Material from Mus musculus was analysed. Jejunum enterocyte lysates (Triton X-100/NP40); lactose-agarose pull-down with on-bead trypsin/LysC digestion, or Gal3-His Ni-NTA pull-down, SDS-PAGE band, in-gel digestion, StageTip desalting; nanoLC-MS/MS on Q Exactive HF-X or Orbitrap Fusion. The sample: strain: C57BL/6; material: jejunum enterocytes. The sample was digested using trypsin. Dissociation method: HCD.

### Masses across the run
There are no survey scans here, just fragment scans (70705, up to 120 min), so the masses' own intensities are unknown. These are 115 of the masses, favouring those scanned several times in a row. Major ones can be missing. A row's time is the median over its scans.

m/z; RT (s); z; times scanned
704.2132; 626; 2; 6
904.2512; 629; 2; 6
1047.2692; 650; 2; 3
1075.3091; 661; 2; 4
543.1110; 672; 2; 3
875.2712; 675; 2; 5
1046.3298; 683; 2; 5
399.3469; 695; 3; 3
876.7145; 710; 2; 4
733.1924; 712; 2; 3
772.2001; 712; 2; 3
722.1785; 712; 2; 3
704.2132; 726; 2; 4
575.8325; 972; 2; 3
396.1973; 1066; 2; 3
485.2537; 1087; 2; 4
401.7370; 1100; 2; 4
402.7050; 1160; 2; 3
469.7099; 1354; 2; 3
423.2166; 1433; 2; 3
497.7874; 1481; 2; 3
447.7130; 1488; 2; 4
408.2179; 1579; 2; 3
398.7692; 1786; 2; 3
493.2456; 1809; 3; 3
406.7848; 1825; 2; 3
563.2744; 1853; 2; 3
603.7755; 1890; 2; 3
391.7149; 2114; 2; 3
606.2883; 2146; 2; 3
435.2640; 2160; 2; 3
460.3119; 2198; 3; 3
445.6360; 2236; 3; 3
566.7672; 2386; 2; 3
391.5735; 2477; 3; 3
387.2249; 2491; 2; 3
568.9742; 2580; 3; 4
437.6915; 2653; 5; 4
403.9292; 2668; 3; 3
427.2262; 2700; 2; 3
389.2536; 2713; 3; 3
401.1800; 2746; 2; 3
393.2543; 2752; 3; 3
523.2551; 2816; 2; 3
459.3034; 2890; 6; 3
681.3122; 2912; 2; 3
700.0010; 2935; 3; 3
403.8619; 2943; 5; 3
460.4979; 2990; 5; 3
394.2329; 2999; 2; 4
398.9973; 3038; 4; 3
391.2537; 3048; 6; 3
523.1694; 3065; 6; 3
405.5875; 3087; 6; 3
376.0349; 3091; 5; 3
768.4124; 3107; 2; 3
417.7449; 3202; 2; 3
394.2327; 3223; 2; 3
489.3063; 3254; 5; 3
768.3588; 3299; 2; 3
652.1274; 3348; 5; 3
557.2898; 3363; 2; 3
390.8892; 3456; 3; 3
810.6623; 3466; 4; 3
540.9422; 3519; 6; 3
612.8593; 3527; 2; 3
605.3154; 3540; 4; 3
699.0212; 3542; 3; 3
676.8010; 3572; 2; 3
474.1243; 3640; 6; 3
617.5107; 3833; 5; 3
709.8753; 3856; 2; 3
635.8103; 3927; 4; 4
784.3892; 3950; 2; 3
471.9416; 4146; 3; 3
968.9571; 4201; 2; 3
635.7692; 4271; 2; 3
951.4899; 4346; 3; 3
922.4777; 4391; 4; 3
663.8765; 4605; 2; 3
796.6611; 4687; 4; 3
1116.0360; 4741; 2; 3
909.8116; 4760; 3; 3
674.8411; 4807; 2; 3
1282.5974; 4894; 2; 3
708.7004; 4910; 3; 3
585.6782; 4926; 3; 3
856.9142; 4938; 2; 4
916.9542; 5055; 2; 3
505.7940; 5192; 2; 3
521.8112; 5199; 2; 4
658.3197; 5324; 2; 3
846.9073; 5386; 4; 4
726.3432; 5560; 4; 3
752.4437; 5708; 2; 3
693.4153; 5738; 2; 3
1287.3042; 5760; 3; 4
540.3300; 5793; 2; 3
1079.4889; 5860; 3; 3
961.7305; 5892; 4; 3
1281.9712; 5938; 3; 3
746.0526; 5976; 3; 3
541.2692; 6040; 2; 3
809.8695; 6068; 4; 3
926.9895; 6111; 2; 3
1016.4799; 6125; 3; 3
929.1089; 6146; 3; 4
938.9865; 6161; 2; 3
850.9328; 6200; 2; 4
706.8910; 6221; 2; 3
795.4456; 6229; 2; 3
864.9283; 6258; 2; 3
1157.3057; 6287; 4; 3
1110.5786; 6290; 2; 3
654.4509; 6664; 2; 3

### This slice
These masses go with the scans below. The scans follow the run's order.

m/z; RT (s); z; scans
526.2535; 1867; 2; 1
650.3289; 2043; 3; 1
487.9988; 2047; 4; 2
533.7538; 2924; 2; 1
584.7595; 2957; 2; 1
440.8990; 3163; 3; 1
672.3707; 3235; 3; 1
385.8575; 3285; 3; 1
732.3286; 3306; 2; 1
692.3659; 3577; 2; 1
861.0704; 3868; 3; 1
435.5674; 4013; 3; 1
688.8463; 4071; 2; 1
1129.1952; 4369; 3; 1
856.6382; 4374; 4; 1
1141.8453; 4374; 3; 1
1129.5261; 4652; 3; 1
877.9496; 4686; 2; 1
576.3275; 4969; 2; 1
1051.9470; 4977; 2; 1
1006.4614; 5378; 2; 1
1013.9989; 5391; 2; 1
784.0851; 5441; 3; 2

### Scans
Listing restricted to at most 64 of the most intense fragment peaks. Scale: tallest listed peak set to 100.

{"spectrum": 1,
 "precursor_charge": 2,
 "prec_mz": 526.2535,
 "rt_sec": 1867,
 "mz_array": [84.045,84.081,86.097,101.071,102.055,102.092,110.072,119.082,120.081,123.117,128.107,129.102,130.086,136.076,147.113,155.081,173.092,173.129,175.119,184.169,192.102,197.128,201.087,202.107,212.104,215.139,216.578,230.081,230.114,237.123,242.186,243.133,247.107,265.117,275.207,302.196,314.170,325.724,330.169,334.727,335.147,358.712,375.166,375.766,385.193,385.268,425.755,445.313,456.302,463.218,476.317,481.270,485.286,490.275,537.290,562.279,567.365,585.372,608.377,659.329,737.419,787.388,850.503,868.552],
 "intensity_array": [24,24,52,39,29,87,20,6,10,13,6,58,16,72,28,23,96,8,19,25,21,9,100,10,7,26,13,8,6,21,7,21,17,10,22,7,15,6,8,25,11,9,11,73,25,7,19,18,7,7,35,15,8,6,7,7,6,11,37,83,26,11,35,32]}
Assigned peaks:
- y1 +R, 175.119
- y2 +C[Carbamidomethyl], 335.147
- y4 +NI, 562.279
- y5 +P, 659.329
- y5++, 330.169
- y6 +Q, 787.388
- b2 +YT, 265.117
- b2-H2O, 247.107
- b3-H2O, 375.166
- a2, 237.123
- Q-NH3 immonium, 84.045
- L/I immonium, 86.097
- Q immonium, 101.071
- Y immonium, 136.076
Hits:
  YTQPNIC[Carbamidomethyl]R (prob. 0.99)
Looks chimeric with: AELEYGLKK [z=2] - y1 147.113, b2 201.087, y2 275.207, b3 314.170, y4 445.313, y5 608.377, y6 737.419, y7 850.503

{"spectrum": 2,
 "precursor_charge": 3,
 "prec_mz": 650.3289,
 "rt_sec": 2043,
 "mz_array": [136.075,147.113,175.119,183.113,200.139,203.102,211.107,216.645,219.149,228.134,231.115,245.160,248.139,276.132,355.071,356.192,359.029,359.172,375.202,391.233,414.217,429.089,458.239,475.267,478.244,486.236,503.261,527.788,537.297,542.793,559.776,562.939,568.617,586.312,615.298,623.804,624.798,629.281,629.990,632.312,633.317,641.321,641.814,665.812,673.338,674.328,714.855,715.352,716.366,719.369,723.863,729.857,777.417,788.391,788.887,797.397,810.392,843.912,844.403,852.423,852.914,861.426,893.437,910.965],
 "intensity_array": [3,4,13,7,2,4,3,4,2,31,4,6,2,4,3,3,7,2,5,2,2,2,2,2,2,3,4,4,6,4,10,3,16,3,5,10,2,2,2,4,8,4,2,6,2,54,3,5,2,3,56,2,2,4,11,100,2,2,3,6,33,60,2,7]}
Assigned peaks:
- y1 +R, 175.119
- y7++, 414.217
- y8++ +Q, 478.244
- y9++ +Y, 559.776
- y10++ +Q, 623.804
- y11++ +T, 674.328
- y12++ +V, 723.863
- y13++ +F, 797.397
- y14++ +Q, 861.426
- y15++ +V, 910.965
- b3 +GAV, 228.134
- b4 +Q, 356.192
- b5 +F, 503.261
- y6-NH3, 673.338
- y7-NH3, 810.392
- y10-NH3++, 615.298
- y11-NH3++, 665.812
- y12-H2O++, 714.855
- y12-NH3++, 715.352
- y13-H2O++, 788.391
- y13-NH3++, 788.887
- y14-H2O++, 852.423
- y14-NH3++, 852.914
- b5-NH3, 486.236
- a3, 200.139
- a5, 475.267
- QF-CO internal, 248.139
- QF internal, 276.132
- VQF internal, 375.202
- Y immonium, 136.075
Hits:
  GAVQFVTQYQHSSGQRR (prob. 0.99)

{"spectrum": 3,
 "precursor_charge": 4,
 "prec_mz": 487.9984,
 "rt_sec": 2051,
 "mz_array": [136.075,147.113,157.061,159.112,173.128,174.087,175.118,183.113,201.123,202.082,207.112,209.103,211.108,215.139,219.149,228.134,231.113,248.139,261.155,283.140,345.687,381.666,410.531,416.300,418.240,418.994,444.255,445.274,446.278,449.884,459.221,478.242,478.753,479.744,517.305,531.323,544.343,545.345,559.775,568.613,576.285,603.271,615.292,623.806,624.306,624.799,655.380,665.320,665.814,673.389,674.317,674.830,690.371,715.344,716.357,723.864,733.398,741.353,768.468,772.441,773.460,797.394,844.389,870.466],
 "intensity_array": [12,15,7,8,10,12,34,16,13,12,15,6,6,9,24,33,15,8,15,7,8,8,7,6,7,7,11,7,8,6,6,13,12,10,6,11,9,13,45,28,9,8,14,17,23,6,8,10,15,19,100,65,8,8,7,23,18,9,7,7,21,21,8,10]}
Same neutral mass as scan 2, at another charge and at about the same time. Shared peaks include scan 2's b3, y1, y8++, y9++, y10++, y11++, y12++ and y13++.
Assigned peaks:
- y1 +R, 175.118
- y6, 690.371
- y6++, 345.687
- y8++ +QH, 478.242
- y9++ +Y, 559.775
- y10++ +Q, 623.806
- y11++ +T, 674.317
- y11+++, 449.884
- y12++ +V, 723.864
- y13++ +F, 797.394
- b3 +GAV, 228.134
- y10-NH3++, 615.292
- y11-NH3++, 665.814
- y12-NH3++, 715.344
- b12-NH3++, 665.320
- Y immonium, 136.075
- y10++ M+1, 624.306
Hits:
  GAVQFVTQYQHSSGQRR (prob. 0.99)

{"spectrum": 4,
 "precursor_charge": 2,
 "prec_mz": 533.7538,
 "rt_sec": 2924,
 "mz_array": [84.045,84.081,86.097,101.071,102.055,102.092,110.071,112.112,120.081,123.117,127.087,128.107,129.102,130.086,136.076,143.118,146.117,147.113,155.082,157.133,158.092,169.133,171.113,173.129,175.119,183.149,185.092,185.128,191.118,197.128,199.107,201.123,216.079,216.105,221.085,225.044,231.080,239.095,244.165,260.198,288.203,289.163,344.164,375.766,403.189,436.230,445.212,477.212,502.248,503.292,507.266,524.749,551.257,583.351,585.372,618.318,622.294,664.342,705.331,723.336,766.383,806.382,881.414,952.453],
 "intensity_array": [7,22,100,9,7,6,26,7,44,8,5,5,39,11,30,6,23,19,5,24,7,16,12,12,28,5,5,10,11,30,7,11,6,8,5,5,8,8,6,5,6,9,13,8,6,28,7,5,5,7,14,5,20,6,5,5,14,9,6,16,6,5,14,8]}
Assigned peaks:
- y1 +R, 175.119
- y3 +GG, 289.163
- y4 +F, 436.230
- y5 +A, 507.266
- y6 +D, 622.294
- y7 +T, 723.336
- b2 +[Delta:H(2)C(2)]-LG, 197.128
- b3 +M[Oxidation], 344.164
- b4 +T, 445.212
- y1-NH3, 158.092
- y7-H2O, 705.331
- y8-CH4SO, 806.382
- a1, 112.112
- a2, 169.133
- parent-H2O++, 524.749
- L/I immonium, 86.097
- F immonium, 120.081
Hits:
  [Delta:H(2)C(2)]-LGM[Oxidation]TDAFGGR (prob. 0.85)

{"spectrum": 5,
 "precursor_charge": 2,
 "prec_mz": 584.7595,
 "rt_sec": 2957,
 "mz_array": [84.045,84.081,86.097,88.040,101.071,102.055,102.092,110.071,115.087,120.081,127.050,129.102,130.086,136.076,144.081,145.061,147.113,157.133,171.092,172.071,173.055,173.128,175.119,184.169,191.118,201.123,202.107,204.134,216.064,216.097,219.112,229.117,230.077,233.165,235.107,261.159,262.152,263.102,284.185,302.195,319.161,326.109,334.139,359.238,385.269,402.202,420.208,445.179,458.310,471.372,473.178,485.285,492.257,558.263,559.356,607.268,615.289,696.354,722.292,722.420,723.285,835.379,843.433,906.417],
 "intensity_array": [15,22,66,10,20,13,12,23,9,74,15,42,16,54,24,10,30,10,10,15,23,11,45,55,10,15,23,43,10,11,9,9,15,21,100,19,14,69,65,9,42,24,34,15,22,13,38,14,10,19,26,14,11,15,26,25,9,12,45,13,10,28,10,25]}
Assigned peaks:
- y1 +R, 175.119
- y2 +S, 262.152
- y5 +SEE, 607.268
- y6 +D, 722.292
- y7 +L, 835.379
- y8 +A, 906.417
- b2 +DF, 263.102
- b3 +A, 334.139
- a1, 88.040
- a2, 235.107
- E-H2O immonium, 84.045
- L/I immonium, 86.097
- E immonium, 102.055
- F immonium, 120.081
Hits:
  DFALDSEESR (prob. 0.99)

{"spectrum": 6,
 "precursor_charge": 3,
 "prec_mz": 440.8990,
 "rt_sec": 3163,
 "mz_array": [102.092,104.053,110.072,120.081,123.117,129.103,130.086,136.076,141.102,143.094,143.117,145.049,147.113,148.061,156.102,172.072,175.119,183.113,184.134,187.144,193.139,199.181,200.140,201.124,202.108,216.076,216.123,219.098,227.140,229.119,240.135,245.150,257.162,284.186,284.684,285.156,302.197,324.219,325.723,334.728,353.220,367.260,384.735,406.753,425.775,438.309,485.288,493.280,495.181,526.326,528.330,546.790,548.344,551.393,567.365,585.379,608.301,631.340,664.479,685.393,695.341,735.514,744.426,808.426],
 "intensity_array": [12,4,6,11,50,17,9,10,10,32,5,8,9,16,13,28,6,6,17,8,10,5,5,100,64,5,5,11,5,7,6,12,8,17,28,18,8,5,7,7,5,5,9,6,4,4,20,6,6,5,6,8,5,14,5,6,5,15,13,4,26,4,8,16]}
Assigned peaks:
- y1 +K, 147.113
- y4 +AM[Oxidation]K, 493.280
- y5 +D, 608.301
- y6 +S, 695.341
- y7 +I, 808.426
- y10++ +GNI, 546.790
- b2 +DI, 229.119
- y1-H2O, 129.103
- y1-NH3, 130.086
- y6-CH4SO, 631.340
- y7-CH4SO, 744.426
- a2, 201.124
- IGN internal, 285.156
- M immonium, 104.053
Hits:
  DIGNIISDAM[Oxidation]KK (prob. 0.99)

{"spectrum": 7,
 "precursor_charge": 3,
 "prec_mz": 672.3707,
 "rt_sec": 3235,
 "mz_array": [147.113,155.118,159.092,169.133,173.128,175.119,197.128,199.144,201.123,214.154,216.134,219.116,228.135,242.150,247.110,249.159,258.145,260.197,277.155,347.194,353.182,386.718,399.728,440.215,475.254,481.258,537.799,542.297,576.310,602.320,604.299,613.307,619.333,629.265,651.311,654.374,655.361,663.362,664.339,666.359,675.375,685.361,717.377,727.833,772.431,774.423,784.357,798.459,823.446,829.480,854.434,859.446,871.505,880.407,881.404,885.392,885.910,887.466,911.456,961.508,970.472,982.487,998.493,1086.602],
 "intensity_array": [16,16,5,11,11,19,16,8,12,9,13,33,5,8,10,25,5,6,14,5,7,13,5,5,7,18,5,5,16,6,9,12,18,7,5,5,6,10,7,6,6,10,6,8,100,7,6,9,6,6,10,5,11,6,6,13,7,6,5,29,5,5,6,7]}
Assigned peaks:
- y1 +R, 175.119
- y4 +QAT, 475.254
- y5 +T, 576.310
- y6 +V, 675.375
- y7 +P, 772.431
- y7++, 386.718
- y8 +V, 871.505
- y15++, 823.446
- y16++ +Q, 887.466
- b2 +QL, 242.150
- b3-NH3, 353.182
- b5-NH3, 629.265
- b8-H2O, 911.456
- b9-H2O, 998.493
- a2, 214.154
- parent-H2O+++, 666.359
- GLS internal, 258.145
Hits:
  QLQEM[Oxidation]LGLSKVPVTQATR (prob. 0.90)

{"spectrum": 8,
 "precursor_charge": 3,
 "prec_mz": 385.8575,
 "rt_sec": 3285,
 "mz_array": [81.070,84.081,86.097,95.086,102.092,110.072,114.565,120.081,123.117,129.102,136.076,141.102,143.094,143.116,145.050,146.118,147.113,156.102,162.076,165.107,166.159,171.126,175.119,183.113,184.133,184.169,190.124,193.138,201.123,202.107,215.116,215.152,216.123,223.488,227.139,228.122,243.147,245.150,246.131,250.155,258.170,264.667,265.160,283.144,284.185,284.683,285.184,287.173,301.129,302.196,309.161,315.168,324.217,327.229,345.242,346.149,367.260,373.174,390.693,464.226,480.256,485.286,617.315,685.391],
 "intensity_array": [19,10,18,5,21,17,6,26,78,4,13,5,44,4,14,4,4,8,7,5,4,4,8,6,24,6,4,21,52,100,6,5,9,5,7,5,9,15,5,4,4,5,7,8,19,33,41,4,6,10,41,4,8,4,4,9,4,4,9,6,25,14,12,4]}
Assigned peaks:
- y1 +R, 175.119
- y4 +GTF, 480.256
- y5 +H, 617.315
- y5++, 309.161
- y6++ +Y, 390.693
- y7++ +F, 464.226
- a2, 201.123
- L/I immonium, 86.097
- H immonium, 110.072
- F immonium, 120.081
- Y immonium, 136.076
Hits:
  DLFYHGTFR (prob. 0.99)

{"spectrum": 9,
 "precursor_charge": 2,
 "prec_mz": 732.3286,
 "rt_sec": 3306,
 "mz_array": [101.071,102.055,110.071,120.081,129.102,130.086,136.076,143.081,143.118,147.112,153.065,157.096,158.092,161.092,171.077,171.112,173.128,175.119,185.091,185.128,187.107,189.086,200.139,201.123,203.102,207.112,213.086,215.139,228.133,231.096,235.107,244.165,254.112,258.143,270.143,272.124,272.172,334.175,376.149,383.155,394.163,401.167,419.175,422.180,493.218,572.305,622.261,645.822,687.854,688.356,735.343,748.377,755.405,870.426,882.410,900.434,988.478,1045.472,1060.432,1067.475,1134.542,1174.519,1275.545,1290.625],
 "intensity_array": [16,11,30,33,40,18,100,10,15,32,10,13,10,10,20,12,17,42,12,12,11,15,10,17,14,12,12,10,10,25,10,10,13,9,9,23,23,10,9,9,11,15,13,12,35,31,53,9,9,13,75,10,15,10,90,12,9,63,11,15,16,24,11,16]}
Assigned peaks:
- y1 +R, 175.119
- y3 +C[Carbamidomethyl]S, 422.180
- y4 +A, 493.218
- y5 +E, 622.261
- y6 +L, 735.343
- y7 +F, 882.410
- y8 +Y, 1045.472
- y9 +E, 1174.519
- b2 +TS, 189.086
- b4 +TE, 419.175
- y1-NH3, 158.092
- b2-H2O, 171.077
- b3-H2O, 272.124
- b4-H2O, 401.167
- a2, 161.092
- TE-CO internal, 203.102
- TE-H2O internal, 213.086
- TE internal, 231.096
- E immonium, 102.055
- F immonium, 120.081
- Y immonium, 136.076
Hits:
  TSTEYFLEAC[Carbamidomethyl]SR (prob. 0.99)

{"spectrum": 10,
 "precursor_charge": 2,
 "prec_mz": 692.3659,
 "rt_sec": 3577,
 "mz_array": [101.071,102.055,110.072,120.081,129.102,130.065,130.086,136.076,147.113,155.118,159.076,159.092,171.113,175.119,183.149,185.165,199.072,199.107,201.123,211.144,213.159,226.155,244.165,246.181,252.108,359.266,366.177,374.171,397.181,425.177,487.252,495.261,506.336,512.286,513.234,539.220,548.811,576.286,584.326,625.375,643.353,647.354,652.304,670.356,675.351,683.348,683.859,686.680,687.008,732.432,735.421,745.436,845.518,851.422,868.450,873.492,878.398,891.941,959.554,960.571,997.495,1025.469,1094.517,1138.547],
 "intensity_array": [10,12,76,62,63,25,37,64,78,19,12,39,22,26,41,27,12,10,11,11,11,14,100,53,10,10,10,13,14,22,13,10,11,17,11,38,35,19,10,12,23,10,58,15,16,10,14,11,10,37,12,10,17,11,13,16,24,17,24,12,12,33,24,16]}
Assigned peaks:
- y1 +K, 147.113
- y2 +V, 246.181
- y3 +I, 359.266
- y4 +F, 506.336
- y6 +PE, 732.432
- y7 +L, 845.518
- y8 +N, 959.554
- y9++ +H, 548.811
- y10++ +A, 584.326
- b4, 425.177
- b5 +N, 539.220
- b6 +L, 652.304
- b8 +PE, 878.398
- b9 +F, 1025.469
- b9++, 513.234
- b10 +I, 1138.547
- y1-H2O, 129.102
- y1-NH3, 130.086
- b2-H2O, 199.072
- b7-H2O++, 366.177
- a4, 397.181
- parent-NH3++, 683.859
- LP-CO internal, 183.149
- IV-CO internal, 185.165
- LP internal, 211.144
- IV internal, 213.159
- HN internal, 252.108
- PEF internal, 374.171
- LPEF internal, 487.252
- E immonium, 102.055
- H immonium, 110.072
- F immonium, 120.081
Hits:
  DTAHNLPEFIVK (prob. 0.99)

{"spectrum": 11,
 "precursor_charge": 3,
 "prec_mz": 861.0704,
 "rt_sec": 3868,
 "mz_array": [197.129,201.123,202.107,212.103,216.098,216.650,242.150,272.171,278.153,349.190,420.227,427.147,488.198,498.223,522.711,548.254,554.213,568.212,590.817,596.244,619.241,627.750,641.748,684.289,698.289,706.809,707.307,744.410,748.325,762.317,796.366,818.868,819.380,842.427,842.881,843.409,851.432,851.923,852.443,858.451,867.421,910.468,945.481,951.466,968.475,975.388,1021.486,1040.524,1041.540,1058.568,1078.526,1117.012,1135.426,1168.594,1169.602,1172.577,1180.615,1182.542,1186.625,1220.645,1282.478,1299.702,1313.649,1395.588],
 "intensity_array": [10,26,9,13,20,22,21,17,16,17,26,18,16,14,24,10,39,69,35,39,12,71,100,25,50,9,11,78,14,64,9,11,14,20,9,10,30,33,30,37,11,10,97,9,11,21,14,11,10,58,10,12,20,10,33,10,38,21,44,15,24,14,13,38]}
Assigned peaks:
- y2 +MK, 278.153
- y3 +A, 349.190
- y4 +A, 420.227
- y7 +PNI, 744.410
- y8 +N, 858.451
- y9 +S, 945.481
- y10 +L, 1058.568
- y11 +Q, 1186.625
- y12 +I, 1299.702
- b8, 975.388
- b8++, 488.198
- b9 +C[Carbamidomethyl], 1135.426
- b9++, 568.212
- b10 +F, 1282.478
- b10++, 641.748
- b11 +I, 1395.588
- b11++, 698.289
- b12++ +Q, 762.317
- b13++ +L, 818.868
- b19++, 1117.012
- y4-NH3++, 202.107
- y10-NH3, 1041.540
- y11-H2O, 1168.594
- y11-NH3, 1169.602
- a2, 201.123
- NP internal, 212.103
- IQ internal, 242.150
Hits:
  DLENHHNDC[Carbamidomethyl]FIQLSNPNIAAMK (prob. 0.99)

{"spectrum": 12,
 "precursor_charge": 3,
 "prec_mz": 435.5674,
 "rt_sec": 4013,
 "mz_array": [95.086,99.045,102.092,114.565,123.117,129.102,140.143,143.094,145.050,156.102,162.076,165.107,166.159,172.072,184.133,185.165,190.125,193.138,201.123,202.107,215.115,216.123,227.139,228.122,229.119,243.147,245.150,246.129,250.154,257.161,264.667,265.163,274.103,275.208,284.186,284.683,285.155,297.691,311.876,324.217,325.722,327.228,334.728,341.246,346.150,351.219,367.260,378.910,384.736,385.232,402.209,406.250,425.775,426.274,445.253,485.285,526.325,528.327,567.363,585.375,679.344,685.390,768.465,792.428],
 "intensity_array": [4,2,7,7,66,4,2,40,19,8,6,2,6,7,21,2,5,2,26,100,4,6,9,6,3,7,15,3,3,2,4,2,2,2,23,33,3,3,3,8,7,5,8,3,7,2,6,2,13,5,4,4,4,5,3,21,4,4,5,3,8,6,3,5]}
Relative to scan 6, the neutral mass is about 15.99 Da lighter. Shared peaks include scan 6's b2. Moved by the same mass: scan 6's y6 to 679.344, y7 to 792.428.
Assigned peaks:
- y2 +KK, 275.208
- y3 +M, 406.250
- y6 +SDA, 679.344
- y7 +I, 792.428
- b2 +DI, 229.119
- y1-H2O, 129.102
- a2, 201.123
Hits:
  DIGNIISDAMKK (prob. 0.90)

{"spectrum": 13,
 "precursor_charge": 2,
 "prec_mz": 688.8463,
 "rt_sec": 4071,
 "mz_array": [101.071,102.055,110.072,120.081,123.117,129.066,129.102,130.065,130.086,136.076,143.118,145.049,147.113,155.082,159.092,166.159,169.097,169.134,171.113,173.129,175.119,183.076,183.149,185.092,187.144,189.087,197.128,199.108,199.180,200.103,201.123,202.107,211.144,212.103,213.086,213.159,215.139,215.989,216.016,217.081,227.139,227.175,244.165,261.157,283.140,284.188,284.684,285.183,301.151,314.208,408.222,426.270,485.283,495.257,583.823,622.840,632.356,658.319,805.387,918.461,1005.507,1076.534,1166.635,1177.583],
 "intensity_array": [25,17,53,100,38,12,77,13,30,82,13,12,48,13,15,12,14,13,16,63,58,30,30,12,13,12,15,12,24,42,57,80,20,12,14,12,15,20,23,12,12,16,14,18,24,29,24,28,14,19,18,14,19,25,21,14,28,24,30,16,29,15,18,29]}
Assigned peaks:
- y1 +K, 147.113
- y3 +GG, 261.157
- y4 +F, 408.222
- y5 +S, 495.257
- y6 +Y, 658.319
- y7 +F, 805.387
- y8 +L, 918.461
- y9 +S, 1005.507
- y10 +A, 1076.534
- y11 +T, 1177.583
- b2 +AQ, 200.103
- b3 +T, 301.151
- y1-H2O, 129.102
- y1-NH3, 130.086
- b2-NH3, 183.076
- b3-H2O, 283.140
- Q immonium, 101.071
- F immonium, 120.081
- Y immonium, 136.076
Hits:
  AQTASLFYSFGGK (prob. 0.99)

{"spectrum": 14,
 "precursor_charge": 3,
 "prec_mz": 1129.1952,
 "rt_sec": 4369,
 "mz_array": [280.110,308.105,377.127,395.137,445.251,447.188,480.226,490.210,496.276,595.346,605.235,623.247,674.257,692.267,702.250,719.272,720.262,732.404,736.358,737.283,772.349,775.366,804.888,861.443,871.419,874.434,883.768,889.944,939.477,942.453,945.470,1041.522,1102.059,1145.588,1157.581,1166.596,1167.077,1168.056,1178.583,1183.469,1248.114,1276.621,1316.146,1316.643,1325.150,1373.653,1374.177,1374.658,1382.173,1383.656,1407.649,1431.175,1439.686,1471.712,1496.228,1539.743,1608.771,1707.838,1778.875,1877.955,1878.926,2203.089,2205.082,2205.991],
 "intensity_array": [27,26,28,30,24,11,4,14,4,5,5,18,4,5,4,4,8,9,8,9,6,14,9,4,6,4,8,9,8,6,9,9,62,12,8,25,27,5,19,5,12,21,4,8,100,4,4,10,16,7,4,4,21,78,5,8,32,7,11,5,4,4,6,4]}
Assigned peaks:
- y4, 445.251
- y8, 775.366
- y9 +V, 874.434
- y10 +A, 945.470
- y12 +TV, 1145.588
- y15 +GGD, 1374.658
- y16 +P, 1471.712
- y16++, 736.358
- y17 +H, 1608.771
- y17++, 804.888
- y18 +V, 1707.838
- y19 +A, 1778.875
- y19++, 889.944
- y20 +V, 1877.955
- y20++, 939.477
- y23 +PEV, 2203.089
- y23++, 1102.059
- y25++ +YE, 1248.114
- y26++ +G, 1276.621
- y27++ +P, 1325.150
- y28++ +N, 1382.173
- y29++ +D, 1439.686
- y30++ +I, 1496.228
- y31++ +S, 1539.743
- b2 +C[Carbamidomethyl]F, 308.105
- b3 +S, 395.137
- b5 +ID, 623.247
- b6 +N, 737.283
- b10, 1183.469
- y24-H2O++, 1157.581
- y27-H2O++, 1316.146
- y27-NH3++, 1316.643
- y28-NH3++, 1373.653
- y29-NH3++, 1431.175
- b3-H2O, 377.127
- b4-H2O, 490.210
- b5-H2O, 605.235
- b6-H2O, 719.272
- b6-NH3, 720.262
- a2, 280.110
- PGYE internal, 447.188
- PEVVA internal, 496.276
- PEVVAV internal, 595.346
Hits:
  C[Carbamidomethyl]FSIDNPGYEPEVVAVHPGGDTVAVGGTDGNVR (prob. 0.99)

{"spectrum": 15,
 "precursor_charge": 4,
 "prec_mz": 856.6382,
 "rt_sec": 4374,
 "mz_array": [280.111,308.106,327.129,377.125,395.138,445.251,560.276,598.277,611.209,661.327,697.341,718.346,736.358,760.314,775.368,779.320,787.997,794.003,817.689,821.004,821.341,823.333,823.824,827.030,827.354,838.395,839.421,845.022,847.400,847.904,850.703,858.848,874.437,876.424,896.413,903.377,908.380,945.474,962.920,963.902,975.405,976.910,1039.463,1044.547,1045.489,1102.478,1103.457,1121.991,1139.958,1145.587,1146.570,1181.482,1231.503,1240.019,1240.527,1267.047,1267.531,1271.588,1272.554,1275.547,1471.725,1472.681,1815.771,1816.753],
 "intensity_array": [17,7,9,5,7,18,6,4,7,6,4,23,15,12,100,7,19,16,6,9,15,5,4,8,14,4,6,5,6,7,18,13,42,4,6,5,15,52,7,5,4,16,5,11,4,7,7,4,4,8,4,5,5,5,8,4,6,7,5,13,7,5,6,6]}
Assigned peaks:
- y4, 445.251
- y5 +D, 560.276
- y6 +T, 661.327
- y7 +G, 718.346
- y8 +G, 775.368
- y9 +V, 874.437
- y10 +A, 945.474
- y11 +V, 1044.547
- y12 +T, 1145.587
- y16, 1471.725
- y16++, 736.358
- y31+++, 1039.463
- b2 +C[Carbamidomethyl]F, 308.106
- b3 +S, 395.138
- b16, 1815.771
- b17++ +H, 976.910
- b21++, 1139.958
- b23++ +TV, 1240.019
- b24++ +A, 1275.547
- b3-H2O, 377.125
- b22-H2O++, 1181.482
- b23-NH3++, 1231.503
- b24-NH3++, 1267.047
- a2, 280.111
- PGGD internal, 327.129
- b23++ M+1, 1240.527
Hits:
  C[Carbamidomethyl]FSIDNPGYEPEVVAVHPGGDTVAVGGTDGNVR with a potassium ion in place of a proton (+37.956 Da) (unlocalised) (prob. 0.40)

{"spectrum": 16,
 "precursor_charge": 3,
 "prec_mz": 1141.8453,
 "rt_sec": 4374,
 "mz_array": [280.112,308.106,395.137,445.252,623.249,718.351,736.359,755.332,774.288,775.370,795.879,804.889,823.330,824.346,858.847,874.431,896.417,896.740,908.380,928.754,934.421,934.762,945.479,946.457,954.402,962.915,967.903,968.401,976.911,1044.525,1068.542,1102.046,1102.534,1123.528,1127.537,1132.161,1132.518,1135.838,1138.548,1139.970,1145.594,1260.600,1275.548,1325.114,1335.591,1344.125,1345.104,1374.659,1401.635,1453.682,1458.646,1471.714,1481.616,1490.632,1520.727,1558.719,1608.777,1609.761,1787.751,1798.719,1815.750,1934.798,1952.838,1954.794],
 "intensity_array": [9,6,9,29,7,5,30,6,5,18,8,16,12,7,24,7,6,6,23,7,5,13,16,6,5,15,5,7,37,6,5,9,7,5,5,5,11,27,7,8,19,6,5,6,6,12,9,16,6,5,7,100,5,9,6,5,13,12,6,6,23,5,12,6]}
Against scan 14, this peptide measures about 37.95 Da heavier. The peaks in common include that scan's y10, y12, y15, y16, y16++, y17, y17++ and y23++. Shifted by that mass, divided by the ion's charge: scan 14's y27++ to 1344.125, y29++ to 1458.646, y31++ to 1558.719.
Assigned peaks:
- y4, 445.252
- y7 +GTD, 718.351
- y8 +G, 775.370
- y9 +V, 874.431
- y10 +A, 945.479
- y11 +V, 1044.525
- y12 +T, 1145.594
- y13 +D, 1260.600
- y15 +GG, 1374.659
- y16 +P, 1471.714
- y16++, 736.359
- y17 +H, 1608.777
- y17++, 804.889
- y23++, 1102.046
- y27++, 1344.125
- y29++ +DN, 1458.646
- y31++ +SI, 1558.719
- b2 +C[Carbamidomethyl]F, 308.106
- b3 +S, 395.137
- b5 +ID, 623.249
- b16, 1815.750
- b17 +H, 1952.838
- b17++, 976.911
- b21++, 1139.970
- b24++ +TVA, 1275.548
- y16-H2O, 1453.682
- y17-H2O++, 795.879
- y27-NH3++, 1335.591
- b16-NH3, 1798.719
- b17-H2O, 1934.798
- b17-H2O++, 967.903
- b17-NH3++, 968.401
- b26-NH3++, 1345.104
- b29-NH3++, 1481.616
- a2, 280.112
- a16, 1787.751
- parent-H2O+++, 1135.838
Hits:
  C[Carbamidomethyl]FSIDNPGYEPEVVAVHPGGDTVAVGGTDGNVR with a calcium ion in place of two protons (+37.947 Da); the site is not settled (prob. 0.90)

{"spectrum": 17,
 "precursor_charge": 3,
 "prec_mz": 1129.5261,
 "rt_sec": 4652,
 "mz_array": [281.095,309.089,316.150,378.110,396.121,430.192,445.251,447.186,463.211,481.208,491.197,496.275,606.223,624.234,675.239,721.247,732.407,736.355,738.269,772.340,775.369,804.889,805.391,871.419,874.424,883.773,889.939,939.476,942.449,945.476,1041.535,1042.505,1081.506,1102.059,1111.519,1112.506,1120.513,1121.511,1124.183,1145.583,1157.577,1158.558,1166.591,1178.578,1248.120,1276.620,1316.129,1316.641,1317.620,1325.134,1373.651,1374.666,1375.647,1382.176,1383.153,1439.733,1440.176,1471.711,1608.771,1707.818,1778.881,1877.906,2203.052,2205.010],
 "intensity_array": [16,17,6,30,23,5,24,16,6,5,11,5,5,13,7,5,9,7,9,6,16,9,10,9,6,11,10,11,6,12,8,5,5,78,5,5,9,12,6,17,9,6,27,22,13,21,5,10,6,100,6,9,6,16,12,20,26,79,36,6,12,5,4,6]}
Assigned peaks: none
Hits: unidentified

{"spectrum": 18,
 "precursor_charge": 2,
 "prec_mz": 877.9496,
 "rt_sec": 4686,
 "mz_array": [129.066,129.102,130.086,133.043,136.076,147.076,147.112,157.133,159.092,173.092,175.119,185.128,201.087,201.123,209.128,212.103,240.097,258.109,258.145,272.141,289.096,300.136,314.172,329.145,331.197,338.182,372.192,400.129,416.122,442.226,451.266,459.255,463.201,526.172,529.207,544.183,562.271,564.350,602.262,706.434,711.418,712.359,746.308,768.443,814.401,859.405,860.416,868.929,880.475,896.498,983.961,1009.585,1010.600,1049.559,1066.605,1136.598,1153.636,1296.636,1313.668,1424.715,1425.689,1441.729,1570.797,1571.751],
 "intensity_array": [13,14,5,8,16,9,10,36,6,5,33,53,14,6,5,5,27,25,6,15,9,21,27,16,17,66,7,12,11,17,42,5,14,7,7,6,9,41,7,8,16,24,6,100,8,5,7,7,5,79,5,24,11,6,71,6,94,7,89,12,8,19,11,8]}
Assigned peaks:
- y1 +R, 175.119
- y2 +Y, 338.182
- y3 +I, 451.266
- y4 +L, 564.350
- y5 +F, 711.418
- y6 +G, 768.443
- y7 +Q, 896.498
- y8 +L, 1009.585
- y9 +G, 1066.605
- y10 +S, 1153.636
- y11 +C[Carbamidomethyl], 1313.668
- y12 +Q, 1441.729
- b2 +LA, 185.128
- b3 +E, 314.172
- b4 +Q, 442.226
- b5 +C[Carbamidomethyl], 602.262
- b7 +SG, 746.308
- b8 +L, 859.405
- y10-NH3, 1136.598
- y11-NH3, 1296.636
- y12-NH3, 1424.715
- y12-H2O++, 712.359
- a2, 157.133
- AE-CO internal, 173.092
- AE internal, 201.087
- EQ-H2O internal, 240.097
- EQ internal, 258.109
- SGL internal, 258.145
- QC[Carbamidomethyl] internal, 289.096
- AEQ internal, 329.145
- C(cam) immonium, 133.043
- Y immonium, 136.076
Hits:
  LAEQC[Carbamidomethyl]SGLQGFLIYR (prob. 0.99)

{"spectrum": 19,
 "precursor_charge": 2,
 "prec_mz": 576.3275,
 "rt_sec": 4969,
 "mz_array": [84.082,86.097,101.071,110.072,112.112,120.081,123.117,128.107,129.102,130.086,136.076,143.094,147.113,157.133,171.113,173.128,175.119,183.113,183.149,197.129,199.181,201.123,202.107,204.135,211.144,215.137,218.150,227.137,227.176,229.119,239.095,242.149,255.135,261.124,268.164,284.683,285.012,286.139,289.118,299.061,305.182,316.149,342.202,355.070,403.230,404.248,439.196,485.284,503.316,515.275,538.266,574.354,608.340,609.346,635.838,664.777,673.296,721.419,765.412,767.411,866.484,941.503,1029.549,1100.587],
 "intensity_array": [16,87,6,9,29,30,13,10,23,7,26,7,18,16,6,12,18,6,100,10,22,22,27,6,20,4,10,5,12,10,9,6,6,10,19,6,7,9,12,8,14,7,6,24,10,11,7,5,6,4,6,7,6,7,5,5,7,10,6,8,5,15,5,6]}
Assigned peaks:
- y1 +K, 147.113
- y2 +G, 204.135
- y3 +T, 305.182
- y4 +V, 404.248
- y5 +V, 503.316
- y6 +A, 574.354
- y7 +F, 721.419
- y9 +GY, 941.503
- b2 +[Delta:H(2)C(2)]-AL, 211.144
- b3 +G, 268.164
- y1-H2O, 129.102
- y1-NH3, 130.086
- y8-H2O, 866.484
- a2, 183.149
- LG internal, 171.113
- VT-CO internal, 173.128
- VT-H2O internal, 183.113
- VT internal, 201.123
- GYFA internal, 439.196
- K-NH3 immonium, 84.082
- L/I immonium, 86.097
- F immonium, 120.081
- Y immonium, 136.076
Hits:
  [Delta:H(2)C(2)]-ALGYFAVVTGK (prob. 0.80)

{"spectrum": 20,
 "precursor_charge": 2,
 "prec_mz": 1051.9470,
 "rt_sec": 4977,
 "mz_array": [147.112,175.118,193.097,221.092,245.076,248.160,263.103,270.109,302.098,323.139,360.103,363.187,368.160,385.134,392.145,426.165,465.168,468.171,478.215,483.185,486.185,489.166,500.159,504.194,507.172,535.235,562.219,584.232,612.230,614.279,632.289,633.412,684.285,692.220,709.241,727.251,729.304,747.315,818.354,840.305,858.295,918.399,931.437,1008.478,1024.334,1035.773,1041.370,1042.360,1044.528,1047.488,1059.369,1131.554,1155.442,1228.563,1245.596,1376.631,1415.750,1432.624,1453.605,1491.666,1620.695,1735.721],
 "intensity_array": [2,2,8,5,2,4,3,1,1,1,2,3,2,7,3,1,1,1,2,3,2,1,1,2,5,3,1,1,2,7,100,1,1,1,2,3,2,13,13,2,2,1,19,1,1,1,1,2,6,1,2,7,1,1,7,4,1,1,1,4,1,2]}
Assigned peaks:
- y1 +K, 147.112
- y2 +T, 248.160
- y3 +D, 363.187
- y4 +D, 478.215
- y5 +G, 535.235
- y6 +P, 632.289
- y7 +D, 747.315
- y8 +A, 818.354
- y9 +L, 931.437
- y10 +I, 1044.528
- y11 +S, 1131.554
- y12 +N, 1245.596
- y13 +M, 1376.631
- y14 +D, 1491.666
- y15 +E, 1620.695
- y16 +D, 1735.721
- b2 +GY, 221.092
- b3 +F, 368.160
- b4 +D, 483.185
- b5 +E, 612.230
- b6 +D, 727.251
- b7 +M, 858.295
- b9 +NS, 1059.369
- y6-H2O, 614.279
- y7-H2O, 729.304
- y12-NH3, 1228.563
- b6-H2O, 709.241
- b9-H2O, 1041.370
- b10-NH3, 1155.442
- b13-H2O, 1453.605
- a2, 193.097
- a5, 584.232
- DE internal, 245.076
- FD internal, 263.103
- DPG internal, 270.109
- DED internal, 360.103
- DPGD internal, 385.134
- FDE internal, 392.145
- YFD internal, 426.165
- PGDDT internal, 486.185
- FDED internal, 507.172
Hits:
  GYFDEDMNSILADPGDDTK (prob. 0.99)

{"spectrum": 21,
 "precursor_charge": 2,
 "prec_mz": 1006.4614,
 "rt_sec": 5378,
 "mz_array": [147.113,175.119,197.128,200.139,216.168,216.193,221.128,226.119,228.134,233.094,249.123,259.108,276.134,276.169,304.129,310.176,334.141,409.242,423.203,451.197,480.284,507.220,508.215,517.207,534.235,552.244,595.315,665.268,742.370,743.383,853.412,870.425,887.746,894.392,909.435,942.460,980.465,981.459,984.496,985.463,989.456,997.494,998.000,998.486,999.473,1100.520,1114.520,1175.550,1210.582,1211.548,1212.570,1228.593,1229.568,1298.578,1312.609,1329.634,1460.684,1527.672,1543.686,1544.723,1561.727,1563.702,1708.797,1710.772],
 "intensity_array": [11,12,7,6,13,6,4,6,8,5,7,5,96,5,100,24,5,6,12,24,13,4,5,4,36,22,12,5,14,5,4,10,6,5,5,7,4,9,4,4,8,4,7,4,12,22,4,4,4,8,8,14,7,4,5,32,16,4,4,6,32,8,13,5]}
Assigned peaks:
- y1 +K, 147.113
- y2 +Y, 310.176
- y3 +V, 409.242
- y4 +A, 480.284
- y5 +D, 595.315
- y6 +F, 742.370
- y7 +Q, 870.425
- y8 +E, 999.473
- y9 +T, 1100.520
- y10 +Q, 1228.593
- y11 +T, 1329.634
- y12 +M, 1460.684
- y13 +T, 1561.727
- y14 +F, 1708.797
- b2 +[Delta:H(2)C(2)]-NY, 304.129
- b3 +F, 451.197
- b4 +T, 552.244
- y7-NH3, 853.412
- y8-H2O, 981.459
- y10-H2O, 1210.582
- y10-NH3, 1211.548
- y11-NH3, 1312.609
- y13-H2O, 1543.686
- y13-NH3, 1544.723
- b4-H2O, 534.235
- b5-H2O, 665.268
- b7-H2O, 894.392
- a2, 276.134
- a3, 423.203
- FT-CO internal, 221.128
- TM internal, 233.094
- FT internal, 249.123
- TMT internal, 334.141
Hits:
  [Delta:H(2)C(2)]-NYFTMTQTEQFDAVYK (prob. 0.90)

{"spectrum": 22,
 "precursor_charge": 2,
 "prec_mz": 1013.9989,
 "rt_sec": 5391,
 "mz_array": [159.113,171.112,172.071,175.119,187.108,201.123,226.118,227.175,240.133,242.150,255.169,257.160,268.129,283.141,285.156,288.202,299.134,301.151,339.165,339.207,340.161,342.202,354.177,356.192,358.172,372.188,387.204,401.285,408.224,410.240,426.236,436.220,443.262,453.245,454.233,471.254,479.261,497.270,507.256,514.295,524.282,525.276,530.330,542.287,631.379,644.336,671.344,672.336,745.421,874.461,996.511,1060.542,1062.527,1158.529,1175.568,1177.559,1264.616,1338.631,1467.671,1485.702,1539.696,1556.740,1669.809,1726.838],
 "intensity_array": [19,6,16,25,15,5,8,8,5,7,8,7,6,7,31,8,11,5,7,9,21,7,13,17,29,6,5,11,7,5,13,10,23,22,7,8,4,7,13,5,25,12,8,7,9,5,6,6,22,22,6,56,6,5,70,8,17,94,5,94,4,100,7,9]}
Assigned peaks:
- y1 +R, 175.119
- y2 +I, 288.202
- y3 +L, 401.285
- y4 +E, 530.330
- y5 +T, 631.379
- y6 +N, 745.421
- y7 +E, 874.461
- y8 +W, 1060.542
- y9 +D, 1175.568
- y10 +Y, 1338.631
- y11 +F, 1485.702
- y12 +A, 1556.740
- y13 +L, 1669.809
- y14 +G, 1726.838
- b2 +SV, 187.108
- b3 +N, 301.151
- b4 +G, 358.172
- b5 +L, 471.254
- b6 +A, 542.287
- b3-H2O, 283.141
- b4-H2O, 340.161
- b5-H2O, 453.245
- b5-NH3, 454.233
- b6-H2O, 524.282
- b7-H2O, 671.344
- b7-NH3, 672.336
- a2, 159.113
- a5, 443.262
- a6, 514.295
- GL internal, 171.112
- NG internal, 172.071
- LI internal, 227.175
- GLA internal, 242.150
- NGL internal, 285.156
- NGLA internal, 356.192
Hits:
  SVNGLAFYDWENTELIR (prob. 0.99)

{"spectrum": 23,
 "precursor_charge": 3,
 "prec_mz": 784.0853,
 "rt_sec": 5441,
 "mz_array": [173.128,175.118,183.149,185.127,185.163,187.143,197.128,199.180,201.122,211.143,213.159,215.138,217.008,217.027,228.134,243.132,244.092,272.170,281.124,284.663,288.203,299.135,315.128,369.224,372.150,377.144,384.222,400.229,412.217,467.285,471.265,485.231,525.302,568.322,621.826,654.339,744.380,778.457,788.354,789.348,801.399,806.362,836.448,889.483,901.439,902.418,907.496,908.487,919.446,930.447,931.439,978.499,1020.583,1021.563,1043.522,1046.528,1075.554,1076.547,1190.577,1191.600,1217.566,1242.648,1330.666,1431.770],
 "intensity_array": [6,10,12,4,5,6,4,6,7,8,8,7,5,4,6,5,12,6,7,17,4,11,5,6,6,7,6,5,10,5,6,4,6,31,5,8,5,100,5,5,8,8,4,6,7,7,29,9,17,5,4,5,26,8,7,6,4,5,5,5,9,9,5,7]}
Assigned peaks:
- y1 +R, 175.118
- y2 +P, 272.170
- y4 +GA, 400.229
- y5 +A, 471.265
- y6 +P, 568.322
- y6++, 284.663
- y8 +PL, 778.457
- y9 +E, 907.496
- y10 +L, 1020.583
- b2 +NE, 244.092
- b3 +A, 315.128
- b4 +G, 372.150
- b5 +L, 485.231
- b8 +TGY, 806.362
- b9 +I, 919.446
- b12 +PSN, 1217.566
- b13 +I, 1330.666
- y9-H2O, 889.483
- b8-H2O, 788.354
- b8-NH3, 789.348
- b9-H2O, 901.439
- b9-NH3, 902.418
- IP-CO internal, 183.149
- LT-CO internal, 187.143
- LT-H2O internal, 197.128
- IP internal, 211.143
- LT internal, 215.138
- NI internal, 228.134
- LE internal, 243.132
- PSN-H2O internal, 281.124
- PSN internal, 299.135
- IPSN internal, 412.217
- PSNIL internal, 525.302
- PSNILE internal, 654.339
Hits:
  NEAGLTGYIPSNILEPLPAGAPR (prob. 0.99)

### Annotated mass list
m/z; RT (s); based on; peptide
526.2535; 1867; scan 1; YTQPNIC[Carbamidomethyl]R
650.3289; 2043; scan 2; GAVQFVTQYQHSSGQRR
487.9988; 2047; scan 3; GAVQFVTQYQHSSGQRR
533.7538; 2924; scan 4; [Delta:H(2)C(2)]-LGM[Oxidation]TDAFGGR
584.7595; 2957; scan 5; DFALDSEESR
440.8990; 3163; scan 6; DIGNIISDAM[Oxidation]KK
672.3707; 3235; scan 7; QLQEM[Oxidation]LGLSKVPVTQATR
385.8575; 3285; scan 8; DLFYHGTFR
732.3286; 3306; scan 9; TSTEYFLEAC[Carbamidomethyl]SR
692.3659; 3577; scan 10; DTAHNLPEFIVK
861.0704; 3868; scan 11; DLENHHNDC[Carbamidomethyl]FIQLSNPNIAAMK
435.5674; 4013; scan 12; DIGNIISDAMKK
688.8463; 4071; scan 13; AQTASLFYSFGGK
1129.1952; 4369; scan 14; C[Carbamidomethyl]FSIDNPGYEPEVVAVHPGGDTVAVGGTDGNVR
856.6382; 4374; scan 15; C[Carbamidomethyl]FSIDNPGYEPEVVAVHPGGDTVAVGGTDGNVR plus a potassium ion in place of a proton (+37.956 Da), site not determined (only a guess)
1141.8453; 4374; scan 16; C[Carbamidomethyl]FSIDNPGYEPEVVAVHPGGDTVAVGGTDGNVR, carrying a calcium ion in place of two protons (+37.947 Da) at an undetermined site
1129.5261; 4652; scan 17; unlabelled
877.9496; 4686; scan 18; LAEQC[Carbamidomethyl]SGLQGFLIYR
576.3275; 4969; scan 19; [Delta:H(2)C(2)]-ALGYFAVVTGK (uncertain)
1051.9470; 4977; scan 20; GYFDEDMNSILADPGDDTK
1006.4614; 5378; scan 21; [Delta:H(2)C(2)]-NYFTMTQTEQFDAVYK
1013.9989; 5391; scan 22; SVNGLAFYDWENTELIR
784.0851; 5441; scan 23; NEAGLTGYIPSNILEPLPAGAPR